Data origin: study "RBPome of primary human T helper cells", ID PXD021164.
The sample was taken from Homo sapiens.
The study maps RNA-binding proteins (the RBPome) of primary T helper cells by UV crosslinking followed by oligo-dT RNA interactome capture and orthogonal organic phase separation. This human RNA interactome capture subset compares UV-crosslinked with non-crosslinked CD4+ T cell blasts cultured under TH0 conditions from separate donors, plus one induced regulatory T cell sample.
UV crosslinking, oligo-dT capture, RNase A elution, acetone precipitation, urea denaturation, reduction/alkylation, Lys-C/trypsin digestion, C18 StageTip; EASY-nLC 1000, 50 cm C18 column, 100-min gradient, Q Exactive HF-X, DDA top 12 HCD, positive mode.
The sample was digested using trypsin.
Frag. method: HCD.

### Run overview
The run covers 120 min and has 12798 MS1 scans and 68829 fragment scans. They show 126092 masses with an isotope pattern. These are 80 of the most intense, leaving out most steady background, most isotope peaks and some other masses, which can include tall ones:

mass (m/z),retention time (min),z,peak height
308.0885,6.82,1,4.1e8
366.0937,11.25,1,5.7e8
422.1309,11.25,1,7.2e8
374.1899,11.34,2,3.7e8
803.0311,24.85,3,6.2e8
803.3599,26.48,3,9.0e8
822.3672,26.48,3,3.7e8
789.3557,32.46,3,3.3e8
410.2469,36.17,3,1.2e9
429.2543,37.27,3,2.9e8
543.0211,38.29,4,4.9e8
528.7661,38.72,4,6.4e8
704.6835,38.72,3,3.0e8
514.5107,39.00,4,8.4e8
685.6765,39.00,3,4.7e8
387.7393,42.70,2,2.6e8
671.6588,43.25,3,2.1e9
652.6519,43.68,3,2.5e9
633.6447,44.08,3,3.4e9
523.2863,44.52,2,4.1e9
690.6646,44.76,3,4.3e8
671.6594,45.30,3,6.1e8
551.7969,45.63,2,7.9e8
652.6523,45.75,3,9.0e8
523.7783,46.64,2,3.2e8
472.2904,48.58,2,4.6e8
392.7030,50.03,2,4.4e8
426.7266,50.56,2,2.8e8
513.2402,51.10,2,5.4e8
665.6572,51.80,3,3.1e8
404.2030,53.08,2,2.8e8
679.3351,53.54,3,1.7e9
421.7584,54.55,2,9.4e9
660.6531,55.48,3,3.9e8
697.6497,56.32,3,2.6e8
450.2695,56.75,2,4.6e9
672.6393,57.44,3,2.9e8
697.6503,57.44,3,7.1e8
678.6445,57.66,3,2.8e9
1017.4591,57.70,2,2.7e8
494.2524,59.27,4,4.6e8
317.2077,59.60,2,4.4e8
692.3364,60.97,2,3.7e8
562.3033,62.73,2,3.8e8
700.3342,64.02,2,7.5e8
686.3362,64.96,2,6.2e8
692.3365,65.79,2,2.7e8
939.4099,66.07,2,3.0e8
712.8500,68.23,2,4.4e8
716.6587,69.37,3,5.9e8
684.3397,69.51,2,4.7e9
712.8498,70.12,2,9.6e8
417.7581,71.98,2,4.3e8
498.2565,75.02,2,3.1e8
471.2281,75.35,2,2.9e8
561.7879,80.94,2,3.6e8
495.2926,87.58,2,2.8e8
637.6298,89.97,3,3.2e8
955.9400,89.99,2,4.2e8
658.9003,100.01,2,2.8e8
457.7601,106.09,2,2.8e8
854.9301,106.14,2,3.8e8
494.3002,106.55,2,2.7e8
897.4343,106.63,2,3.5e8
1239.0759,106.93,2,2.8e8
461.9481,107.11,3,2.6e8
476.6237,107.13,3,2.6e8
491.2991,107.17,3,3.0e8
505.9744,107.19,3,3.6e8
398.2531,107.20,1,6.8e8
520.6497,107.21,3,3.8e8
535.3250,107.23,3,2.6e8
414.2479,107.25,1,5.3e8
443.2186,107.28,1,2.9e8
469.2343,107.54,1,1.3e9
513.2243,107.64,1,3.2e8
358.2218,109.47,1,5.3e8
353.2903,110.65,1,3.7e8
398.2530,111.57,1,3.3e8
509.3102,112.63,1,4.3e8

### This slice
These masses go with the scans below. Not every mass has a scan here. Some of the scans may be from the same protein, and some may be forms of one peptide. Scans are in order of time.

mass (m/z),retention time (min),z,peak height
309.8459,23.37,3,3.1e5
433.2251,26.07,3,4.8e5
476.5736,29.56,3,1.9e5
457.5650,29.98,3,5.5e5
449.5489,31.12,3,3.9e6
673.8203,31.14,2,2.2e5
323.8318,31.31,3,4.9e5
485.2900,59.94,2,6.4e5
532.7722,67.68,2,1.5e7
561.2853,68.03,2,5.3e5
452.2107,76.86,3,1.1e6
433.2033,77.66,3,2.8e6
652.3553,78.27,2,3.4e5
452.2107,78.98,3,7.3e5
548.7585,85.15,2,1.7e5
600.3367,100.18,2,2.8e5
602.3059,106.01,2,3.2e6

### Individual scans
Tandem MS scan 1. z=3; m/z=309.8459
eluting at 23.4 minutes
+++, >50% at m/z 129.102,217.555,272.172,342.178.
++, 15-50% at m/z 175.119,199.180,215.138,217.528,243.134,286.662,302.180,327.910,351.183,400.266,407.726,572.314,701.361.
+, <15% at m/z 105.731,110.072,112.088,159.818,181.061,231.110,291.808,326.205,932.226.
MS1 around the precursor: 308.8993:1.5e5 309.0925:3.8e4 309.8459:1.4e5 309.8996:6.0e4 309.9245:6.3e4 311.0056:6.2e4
Candidate: LIED(+57.02)KPR (0.75)
From: Serine/arginine-rich splicing factor 6 (SRSF6, Q13247), if the peptide is right
What each peak is:
- y1, 175.119
- y2, 272.172
- y3, 400.266
- y4, 572.314
- y4^2, 286.662
- y5, 701.361
- y5^2, 351.183
- y6^2, 407.726
- y5-H2O^2, 342.178
- a2, 199.180
- int(IE-CO), 215.138
- int(IE), 243.134
- imm R-NH3, 112.088

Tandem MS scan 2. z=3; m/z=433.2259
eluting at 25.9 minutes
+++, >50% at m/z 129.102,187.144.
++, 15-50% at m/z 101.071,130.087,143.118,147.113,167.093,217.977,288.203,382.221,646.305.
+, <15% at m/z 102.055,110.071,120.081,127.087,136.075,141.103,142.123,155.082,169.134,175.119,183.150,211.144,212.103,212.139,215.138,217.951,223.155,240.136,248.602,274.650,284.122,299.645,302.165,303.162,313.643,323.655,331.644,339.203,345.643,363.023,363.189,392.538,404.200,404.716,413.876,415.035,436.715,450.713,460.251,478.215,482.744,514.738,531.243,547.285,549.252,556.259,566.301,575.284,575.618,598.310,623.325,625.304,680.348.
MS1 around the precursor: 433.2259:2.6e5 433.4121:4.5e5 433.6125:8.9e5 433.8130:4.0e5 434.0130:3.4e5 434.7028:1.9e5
Candidate: (+57.02)-RPAPSGGASGDLR (0.30)
From: mRNA decay activator protein ZFP36L2 (ZFP36L2, P47974), if the peptide is right
What each peak is:
- y1, 175.119
- y2, 288.203
- y4, 460.251
- y5, 547.285
- b3, 382.221
- b5, 566.301
- b6, 623.325
- b7, 680.348
- b5-H2O^2, 274.650
- b6-H2O^2, 303.162

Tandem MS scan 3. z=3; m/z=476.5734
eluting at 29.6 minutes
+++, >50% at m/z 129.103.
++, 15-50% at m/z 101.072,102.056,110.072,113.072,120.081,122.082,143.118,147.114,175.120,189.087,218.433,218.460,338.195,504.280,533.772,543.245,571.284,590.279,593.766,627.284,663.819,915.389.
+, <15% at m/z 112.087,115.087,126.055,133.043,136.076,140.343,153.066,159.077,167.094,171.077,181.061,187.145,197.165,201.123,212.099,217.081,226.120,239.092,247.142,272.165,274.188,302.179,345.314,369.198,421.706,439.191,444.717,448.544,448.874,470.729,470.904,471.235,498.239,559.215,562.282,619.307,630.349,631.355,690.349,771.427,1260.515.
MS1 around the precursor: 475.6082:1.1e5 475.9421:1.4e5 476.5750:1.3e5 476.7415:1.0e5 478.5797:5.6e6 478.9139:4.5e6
Candidate: KITGLC(+57.02)QEEH(+57.02)R (0.40)
From: Large ribosomal subunit protein mL66 (MRPS18A, Q9NVS2), if the peptide is right
What each peak is:
- y1, 175.120
- y2, 369.198
- y3, 498.239
- y4, 627.284
- y6, 915.389
- y8^2, 543.245
- y9^2, 593.766
- precursor-NH3^3, 470.904
- imm Q, 101.072
- imm E, 102.056
- imm H, 110.072
- imm R-NH3, 112.087
- imm C(cam), 133.043
- precursor-NH3^3 M+1, 471.235

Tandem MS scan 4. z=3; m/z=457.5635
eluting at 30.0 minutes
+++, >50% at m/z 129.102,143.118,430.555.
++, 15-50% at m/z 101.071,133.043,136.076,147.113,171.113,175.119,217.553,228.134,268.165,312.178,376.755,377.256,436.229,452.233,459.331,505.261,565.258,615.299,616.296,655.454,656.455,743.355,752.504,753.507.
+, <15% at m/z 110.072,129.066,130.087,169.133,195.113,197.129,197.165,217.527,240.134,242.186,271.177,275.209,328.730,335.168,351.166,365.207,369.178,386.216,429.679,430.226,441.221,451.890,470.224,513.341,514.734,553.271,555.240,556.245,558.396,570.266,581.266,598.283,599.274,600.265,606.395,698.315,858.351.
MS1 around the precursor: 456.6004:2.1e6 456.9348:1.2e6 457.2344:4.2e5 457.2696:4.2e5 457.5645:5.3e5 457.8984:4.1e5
Candidate: KITGLC(+57.02)QEEHR (0.90)
From: Large ribosomal subunit protein mL66 (MRPS18A, Q9NVS2)
What each peak is:
- y1, 175.119
- y2, 312.178
- y3, 441.221
- y4, 570.266
- y5, 698.315
- y6, 858.351
- y6^2, 429.679
- y8^2, 514.734
- y9^2, 565.258
- b2, 242.186
- b5, 513.341
- y9-H2O^2, 556.245
- precursor-NH3^3, 451.890
- imm Q, 101.071
- imm H, 110.072
- imm C(cam), 133.043
Probable second peptide in the scan: KEETQPPVALKK/3 at m/z 456.60, with y1 147.113, y2 275.209, y4 459.331, y5 558.396, b5 616.296, y6 655.454, y7 752.504

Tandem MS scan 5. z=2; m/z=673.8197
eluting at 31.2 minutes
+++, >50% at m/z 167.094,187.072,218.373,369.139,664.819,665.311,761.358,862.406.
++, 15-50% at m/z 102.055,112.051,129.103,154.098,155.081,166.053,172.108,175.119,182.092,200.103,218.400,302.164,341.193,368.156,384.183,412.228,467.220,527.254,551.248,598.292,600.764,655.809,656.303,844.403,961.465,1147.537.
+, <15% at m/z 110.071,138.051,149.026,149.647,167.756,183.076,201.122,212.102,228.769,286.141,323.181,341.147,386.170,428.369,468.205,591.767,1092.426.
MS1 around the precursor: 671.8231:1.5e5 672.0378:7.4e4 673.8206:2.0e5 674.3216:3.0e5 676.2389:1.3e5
Candidate: QAGEVTYADAH(+57.02)K (0.90)
From: Serine/arginine-rich splicing factor 6 (SRSF6, Q13247) (or a close relative)
What each peak is:
- y2, 341.193
- y3, 412.228
- y4, 527.254
- y5, 598.292
- y6, 761.358
- y7, 862.406
- y8, 961.465
- y10, 1147.537
- b2, 200.103
- b4, 386.170
- b11^2, 600.764
- y1-H2O, 129.103
- y2-H2O, 323.181
- y7-H2O, 844.403
- b2-H2O, 182.092
- b2-NH3, 183.076
- b4-H2O, 368.156
- b4-NH3, 369.139
- b5-H2O, 467.220
- b5-NH3, 468.205
- b11-H2O^2, 591.767
- a2, 172.108
- precursor-H2O^2, 664.819
- precursor-NH3^2, 665.311
- int(GE), 187.072
- int(VT), 201.122
- int(GEV), 286.141
- imm E, 102.055
- imm H, 110.071

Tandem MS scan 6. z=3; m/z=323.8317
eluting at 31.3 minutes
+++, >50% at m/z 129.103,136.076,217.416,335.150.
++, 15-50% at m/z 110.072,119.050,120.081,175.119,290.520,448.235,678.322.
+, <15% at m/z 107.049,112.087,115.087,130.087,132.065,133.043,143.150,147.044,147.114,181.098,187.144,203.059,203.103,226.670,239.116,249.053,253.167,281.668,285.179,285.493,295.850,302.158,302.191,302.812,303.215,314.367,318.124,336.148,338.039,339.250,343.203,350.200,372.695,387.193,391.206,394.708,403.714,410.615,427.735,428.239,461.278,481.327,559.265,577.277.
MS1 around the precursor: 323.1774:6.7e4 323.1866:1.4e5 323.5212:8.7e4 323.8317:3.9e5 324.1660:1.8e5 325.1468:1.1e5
Candidate: YKTELC(+57.02)R (0.99)
From: mRNA decay activator protein ZFP36L2 (ZFP36L2, P47974) (or a close relative)
What each peak is:
- y1, 175.119
- y2, 335.150
- y3, 448.235
- y4, 577.277
- y5, 678.322
- y6^2, 403.714
- y2-NH3, 318.124
- y4-H2O, 559.265
- y6-H2O^2, 394.708
- imm R-NH3, 112.087
- imm C(cam), 133.043
- imm Y, 136.076

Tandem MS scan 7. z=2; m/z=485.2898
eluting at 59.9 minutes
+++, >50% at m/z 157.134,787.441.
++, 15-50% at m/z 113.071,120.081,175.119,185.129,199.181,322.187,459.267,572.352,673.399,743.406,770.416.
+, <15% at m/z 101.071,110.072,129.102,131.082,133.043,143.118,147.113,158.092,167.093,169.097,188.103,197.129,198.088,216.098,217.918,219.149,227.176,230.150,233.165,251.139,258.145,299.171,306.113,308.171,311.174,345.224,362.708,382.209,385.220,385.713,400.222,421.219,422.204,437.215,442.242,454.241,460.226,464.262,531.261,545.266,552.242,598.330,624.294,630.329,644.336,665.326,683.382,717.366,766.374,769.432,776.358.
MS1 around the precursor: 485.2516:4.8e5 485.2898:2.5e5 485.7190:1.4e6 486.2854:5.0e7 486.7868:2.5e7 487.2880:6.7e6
Candidate: LLVVTD(+57.02)PR (0.40)
From: Small ribosomal subunit protein uS2 (RPSA, P08865) (or a close relative), if the peptide is right
What each peak is:
- y1, 175.119
- y4, 545.266
- y5, 644.336
- y6, 743.406
- b2, 227.176
- y1-NH3, 158.092
- a2, 199.181

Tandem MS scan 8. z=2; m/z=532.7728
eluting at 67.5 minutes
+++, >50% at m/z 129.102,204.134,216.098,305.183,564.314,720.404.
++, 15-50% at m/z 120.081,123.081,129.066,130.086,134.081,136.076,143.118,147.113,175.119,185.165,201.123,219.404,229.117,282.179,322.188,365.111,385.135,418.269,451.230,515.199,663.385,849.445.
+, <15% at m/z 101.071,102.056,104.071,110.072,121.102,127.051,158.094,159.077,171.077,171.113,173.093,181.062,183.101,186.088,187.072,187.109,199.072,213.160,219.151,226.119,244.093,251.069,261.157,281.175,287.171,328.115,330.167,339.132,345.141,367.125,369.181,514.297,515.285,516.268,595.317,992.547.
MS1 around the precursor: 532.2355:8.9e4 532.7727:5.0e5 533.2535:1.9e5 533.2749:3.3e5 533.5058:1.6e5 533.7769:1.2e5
Candidate: TNEGVIEFR (0.99)
From: Serine/arginine-rich splicing factor 6 (SRSF6, Q13247)
What each peak is:
- y1, 175.119
- y2, 322.188
- y3, 451.230
- y4, 564.314
- y5, 663.385
- y6, 720.404
- y7, 849.445
- b2, 216.098
- b3, 345.141
- y1-NH3, 158.094
- b2-NH3, 199.072
- b3-NH3, 328.115
- b4-NH3, 385.135
- imm E, 102.056
- imm F, 120.081

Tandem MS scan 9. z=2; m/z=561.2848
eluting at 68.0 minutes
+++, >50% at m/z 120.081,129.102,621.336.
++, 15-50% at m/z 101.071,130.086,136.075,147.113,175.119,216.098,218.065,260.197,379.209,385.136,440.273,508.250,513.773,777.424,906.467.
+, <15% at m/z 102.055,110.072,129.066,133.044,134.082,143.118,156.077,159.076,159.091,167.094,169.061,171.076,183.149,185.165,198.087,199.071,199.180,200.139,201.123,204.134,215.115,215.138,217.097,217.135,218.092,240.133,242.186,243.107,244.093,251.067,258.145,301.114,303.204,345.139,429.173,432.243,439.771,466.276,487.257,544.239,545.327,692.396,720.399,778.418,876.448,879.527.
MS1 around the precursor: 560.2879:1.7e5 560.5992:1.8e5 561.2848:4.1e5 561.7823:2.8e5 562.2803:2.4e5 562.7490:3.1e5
Candidate: TNEGVIE(+57.02)FR (0.45)
From: Serine/arginine-rich splicing factor 6 (SRSF6, Q13247), if the peptide is right
What each peak is:
- y1, 175.119
- y3, 508.250
- y4, 621.336
- y5, 720.399
- y6, 777.424
- y7, 906.467
- b2, 216.098
- b3, 345.139
- b2-H2O, 198.087
- b2-NH3, 199.071
- b4-NH3, 385.136
- int(NEG), 301.114
- imm E, 102.055
- imm F, 120.081

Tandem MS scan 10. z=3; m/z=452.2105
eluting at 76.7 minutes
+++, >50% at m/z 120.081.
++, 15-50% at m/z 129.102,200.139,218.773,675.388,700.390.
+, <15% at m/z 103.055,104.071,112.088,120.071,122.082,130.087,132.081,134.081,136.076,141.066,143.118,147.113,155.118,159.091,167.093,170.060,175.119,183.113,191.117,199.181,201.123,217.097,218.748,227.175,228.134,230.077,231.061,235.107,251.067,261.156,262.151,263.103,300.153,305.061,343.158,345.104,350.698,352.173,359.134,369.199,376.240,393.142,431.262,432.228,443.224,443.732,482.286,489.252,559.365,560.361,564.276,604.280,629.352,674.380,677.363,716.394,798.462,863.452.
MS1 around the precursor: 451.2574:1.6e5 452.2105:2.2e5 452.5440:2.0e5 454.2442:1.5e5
Candidate: FDDNYAFLH(+57.02)R (0.90)
From: DNA dC->dU-editing enzyme APOBEC-3F (APOBEC3F, Q8IUX4)
What each peak is:
- y1, 175.119
- y2, 369.199
- y3, 482.286
- y4, 629.352
- y5, 700.390
- y5^2, 350.698
- y6, 863.452
- y6^2, 432.228
- y7^2, 489.252
- y9^2, 604.280
- b2, 263.103
- y2-NH3, 352.173
- a2, 235.107
- int(DN), 230.077
- int(DD), 231.061
- int(DDN), 345.104
- int(DNY), 393.142
- imm R-NH3, 112.088
- imm F, 120.081
- imm Y, 136.076

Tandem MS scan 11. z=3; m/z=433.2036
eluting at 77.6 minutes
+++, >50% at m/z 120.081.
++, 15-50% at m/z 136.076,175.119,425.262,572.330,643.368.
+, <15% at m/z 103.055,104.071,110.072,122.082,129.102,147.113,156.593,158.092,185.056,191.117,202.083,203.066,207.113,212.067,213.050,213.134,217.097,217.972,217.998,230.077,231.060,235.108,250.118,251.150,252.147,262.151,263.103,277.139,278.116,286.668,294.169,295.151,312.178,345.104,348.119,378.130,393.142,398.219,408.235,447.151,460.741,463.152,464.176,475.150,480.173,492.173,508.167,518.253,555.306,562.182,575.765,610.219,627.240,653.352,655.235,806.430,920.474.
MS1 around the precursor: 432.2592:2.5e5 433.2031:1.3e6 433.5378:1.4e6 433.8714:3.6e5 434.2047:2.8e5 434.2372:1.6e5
Relative to scan 10, this peptide measures about 57.02 Da lighter. Shared peaks include that scan's b2 and y1. Shifted by that mass: that scan's y2 to 312.178, y3 to 425.262, y4 to 572.330, y5 to 643.368, y6 to 806.430.
Candidate: FDDNYAFLHR (0.99)
From: DNA dC->dU-editing enzyme APOBEC-3F (APOBEC3F, Q8IUX4)
What each peak is:
- y1, 175.119
- y2, 312.178
- y2^2, 156.593
- y3, 425.262
- y3^2, 213.134
- y4, 572.330
- y4^2, 286.668
- y5, 643.368
- y6, 806.430
- y7, 920.474
- y7^2, 460.741
- y8^2, 518.253
- y9^2, 575.765
- b2, 263.103
- b3, 378.130
- b4, 492.173
- b5, 655.235
- y1-NH3, 158.092
- y2-H2O, 294.169
- y2-NH3, 295.151
- y3-NH3, 408.235
- y4-NH3, 555.306
- b4-NH3, 475.150
- a2, 235.108
- a4, 464.176
- a5, 627.240
- int(DN-CO), 202.083
- int(DD-CO), 203.066
- int(DN), 230.077
- int(DD), 231.060
- int(NY-CO), 250.118
- int(LH), 251.150
- int(NY), 278.116
- int(DDN), 345.104
- int(DNY), 393.142
- int(FLH), 398.219
- int(DDNY), 508.167
- imm H, 110.072
- imm F, 120.081
- imm Y, 136.076

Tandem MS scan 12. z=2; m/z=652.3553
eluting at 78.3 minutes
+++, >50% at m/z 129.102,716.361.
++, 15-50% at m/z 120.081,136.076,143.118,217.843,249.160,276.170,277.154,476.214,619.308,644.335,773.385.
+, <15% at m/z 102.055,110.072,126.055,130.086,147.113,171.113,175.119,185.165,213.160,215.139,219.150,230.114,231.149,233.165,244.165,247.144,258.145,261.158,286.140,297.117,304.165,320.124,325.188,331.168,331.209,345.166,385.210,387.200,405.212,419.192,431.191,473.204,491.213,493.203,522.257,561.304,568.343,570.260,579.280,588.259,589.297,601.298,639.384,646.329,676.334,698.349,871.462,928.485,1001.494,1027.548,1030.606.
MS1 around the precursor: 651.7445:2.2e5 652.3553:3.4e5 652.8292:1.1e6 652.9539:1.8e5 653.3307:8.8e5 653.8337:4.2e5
Candidate: unknown

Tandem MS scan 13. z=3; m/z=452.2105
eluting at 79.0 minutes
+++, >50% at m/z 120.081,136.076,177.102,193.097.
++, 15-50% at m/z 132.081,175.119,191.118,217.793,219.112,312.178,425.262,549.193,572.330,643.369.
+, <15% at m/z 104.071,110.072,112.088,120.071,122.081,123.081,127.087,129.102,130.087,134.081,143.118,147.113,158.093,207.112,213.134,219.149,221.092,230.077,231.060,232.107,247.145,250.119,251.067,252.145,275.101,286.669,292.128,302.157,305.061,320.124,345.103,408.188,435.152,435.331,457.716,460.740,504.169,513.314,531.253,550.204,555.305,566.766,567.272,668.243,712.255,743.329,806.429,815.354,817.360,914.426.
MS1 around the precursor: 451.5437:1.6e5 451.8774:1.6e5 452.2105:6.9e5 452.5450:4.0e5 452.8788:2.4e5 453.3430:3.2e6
Compared with scan 11, the neutral mass is about 57.02 Da heavier. The peaks in common include that scan's y2, y3, y3^2, y4, y4^2, y5, y6 and y7^2. Moved by the same mass: scan 11's b2 to 320.124, b3 to 435.152, b4 to 549.193, b5 to 712.255.
Candidate: (+57.02)-FDDNYAFLHR (0.70); else FD(+57.02)DNYAFLHR (0.05)
The doubt is over which residue is modified.
From: DNA dC->dU-editing enzyme APOBEC-3F (APOBEC3F, Q8IUX4), if the peptide is right
What each peak is for the first candidate:
- y1, 175.119
- y2, 312.178
- y3, 425.262
- y3^2, 213.134
- y4, 572.330
- y4^2, 286.669
- y5, 643.369
- y6, 806.429
- y7^2, 460.740
- b2, 320.124
- b3, 435.152
- b4, 549.193
- b5, 712.255
- y1-NH3, 158.093
- y4-NH3, 555.305
- y9-H2O^2, 566.766
- a1, 177.102
- a2, 292.128
- int(AF-CO), 191.118
- int(AF), 219.112
- int(DN), 230.077
- int(DD), 231.060
- int(DDN), 345.103
- imm H, 110.072
- imm R-NH3, 112.088
- imm F, 120.081
- imm Y, 136.076

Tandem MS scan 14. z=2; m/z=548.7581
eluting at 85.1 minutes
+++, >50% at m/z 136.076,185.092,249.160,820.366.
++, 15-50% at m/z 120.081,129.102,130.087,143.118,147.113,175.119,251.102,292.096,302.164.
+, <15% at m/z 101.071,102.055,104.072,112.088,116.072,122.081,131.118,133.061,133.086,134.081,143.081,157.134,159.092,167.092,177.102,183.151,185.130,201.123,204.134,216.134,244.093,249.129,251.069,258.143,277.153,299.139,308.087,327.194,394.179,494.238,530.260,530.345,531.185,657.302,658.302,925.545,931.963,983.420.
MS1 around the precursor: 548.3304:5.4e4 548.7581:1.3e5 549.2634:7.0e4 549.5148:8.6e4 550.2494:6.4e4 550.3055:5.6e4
Candidate: LYYYW(+3.99)ER (0.90)
From: DNA dC->dU-editing enzyme APOBEC-3F (APOBEC3F, Q8IUX4) (or a close relative)
What each peak is:
- y1, 175.119
- y3, 494.238
- y4, 657.302
- y5, 820.366
- y6, 983.420
- b2, 277.153
- a2, 249.160
- imm E, 102.055
- imm R-NH3, 112.088
- imm Y, 136.076
- imm W, 159.092

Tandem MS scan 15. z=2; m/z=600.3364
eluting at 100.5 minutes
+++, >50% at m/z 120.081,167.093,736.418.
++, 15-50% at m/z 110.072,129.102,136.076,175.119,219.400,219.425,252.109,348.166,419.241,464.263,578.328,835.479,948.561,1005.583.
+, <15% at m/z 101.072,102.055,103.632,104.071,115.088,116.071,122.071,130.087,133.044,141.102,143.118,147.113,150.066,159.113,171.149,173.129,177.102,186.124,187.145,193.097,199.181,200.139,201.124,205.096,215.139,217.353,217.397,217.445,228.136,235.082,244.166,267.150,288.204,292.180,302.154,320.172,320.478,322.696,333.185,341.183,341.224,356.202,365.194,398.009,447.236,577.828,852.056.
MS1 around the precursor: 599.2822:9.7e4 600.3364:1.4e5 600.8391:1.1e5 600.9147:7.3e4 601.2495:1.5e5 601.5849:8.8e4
Candidate: H(+57.02)GLVPFAFVR (0.70); else (+57.02)-HGLVPFAFVR (0.20)
The doubt is over which residue is modified.
From: Serine/arginine-rich splicing factor 9 (SRSF9, Q13242)
What each peak is for the first candidate:
- y1, 175.119
- y6, 736.418
- y7, 835.479
- y8, 948.561
- y9, 1005.583
- b2, 252.109
- b3, 365.194
- b4, 464.263
- a1, 167.093
- imm H, 110.072
- imm F, 120.081

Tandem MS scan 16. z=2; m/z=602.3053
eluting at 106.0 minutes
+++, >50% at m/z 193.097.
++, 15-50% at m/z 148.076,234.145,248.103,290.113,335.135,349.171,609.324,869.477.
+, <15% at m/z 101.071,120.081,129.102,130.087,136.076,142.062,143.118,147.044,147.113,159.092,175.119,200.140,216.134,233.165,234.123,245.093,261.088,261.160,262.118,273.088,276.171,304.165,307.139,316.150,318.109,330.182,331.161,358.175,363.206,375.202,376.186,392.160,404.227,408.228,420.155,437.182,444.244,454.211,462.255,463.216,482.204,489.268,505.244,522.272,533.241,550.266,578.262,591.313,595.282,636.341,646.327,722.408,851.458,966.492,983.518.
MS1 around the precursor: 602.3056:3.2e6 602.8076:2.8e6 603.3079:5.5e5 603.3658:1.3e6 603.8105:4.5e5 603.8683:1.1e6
Candidate: (+57.02)-YNFLFLDSK (0.80)
From: DNA dC->dU-editing enzyme APOBEC-3F (APOBEC3F, Q8IUX4), if the peptide is right
What each peak is:
- y1, 147.113
- y2, 234.145
- y3, 349.171
- y4, 462.255
- y5, 609.324
- y6, 722.408
- y7, 869.477
- y8, 983.518
- b2, 335.135
- b3, 482.204
- b4, 595.282
- y1-H2O, 129.102
- y1-NH3, 130.087
- y2-H2O, 216.134
- y3-H2O, 331.161
- y4-H2O, 444.244
- y5-H2O, 591.313
- y7-H2O, 851.458
- y8-NH3, 966.492
- b2-NH3, 318.109
- b4-NH3, 578.262
- a1, 193.097
- a2, 307.139
- a3, 454.211
- int(FL-CO), 233.165
- int(NF-CO), 234.123
- int(FL), 261.160
- int(NF), 262.118
- int(LDS), 316.150
- int(NFL), 375.202
- int(FLD), 376.186
- int(FLF), 408.228
- int(FLDS), 463.216
- int(LFLD), 489.268
- int(NFLF), 522.272
- imm F, 120.081
- imm Y, 136.076

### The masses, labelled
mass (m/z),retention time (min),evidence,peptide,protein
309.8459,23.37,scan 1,LIED(+57.02)KPR (uncertain),"SRSF6, if the peptide is right"
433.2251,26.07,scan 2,(+57.02)-RPAPSGGASGDLR (only a guess),"ZFP36L2, if the peptide is right"
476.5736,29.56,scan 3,KITGLC(+57.02)QEEH(+57.02)R (only a guess),"MRPS18A, if the peptide is right"
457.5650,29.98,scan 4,KITGLC(+57.02)QEEHR,MRPS18A
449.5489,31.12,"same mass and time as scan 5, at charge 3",QAGEVTYADAH(+57.02)K,SRSF6 (or a close relative)
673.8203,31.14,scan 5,QAGEVTYADAH(+57.02)K,SRSF6 (or a close relative)
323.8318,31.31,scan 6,YKTELC(+57.02)R,ZFP36L2 (or a close relative)
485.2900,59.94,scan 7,LLVVTD(+57.02)PR (only a guess),"RPSA (or a close relative), if the peptide is right"
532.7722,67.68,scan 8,TNEGVIEFR,SRSF6
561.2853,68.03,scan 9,TNEGVIE(+57.02)FR (only a guess),"SRSF6, if the peptide is right"
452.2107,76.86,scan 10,FDDNYAFLH(+57.02)R,APOBEC3F
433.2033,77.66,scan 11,FDDNYAFLHR,APOBEC3F
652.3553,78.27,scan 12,no label,-
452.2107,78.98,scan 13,(+57.02)-FDDNYAFLHR (uncertain),"APOBEC3F, if the peptide is right"
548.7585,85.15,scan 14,LYYYW(+3.99)ER,APOBEC3F (or a close relative)
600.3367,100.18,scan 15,H(+57.02)GLVPFAFVR (site uncertain),SRSF9
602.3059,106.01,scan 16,(+57.02)-YNFLFLDSK (uncertain),"APOBEC3F, if the peptide is right"

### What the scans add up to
- Scans 5 and 8: 2 peptides of Serine/arginine-rich splicing factor 6 (SRSF6, Q13247). These scans cover residues 132-143 and 146-154 of its 344 residues. 1 of the peptides could also come from a close relative. Scans 1 and 9 may belong here too.
- Scans 10, 11 and 14: 2 peptides of DNA dC->dU-editing enzyme APOBEC-3F (APOBEC3F, Q8IUX4). These scans cover residues 122-128 and 173-182 of its 373 residues. 1 of the peptides could also come from a close relative. Scans 13 and 16 may belong here too.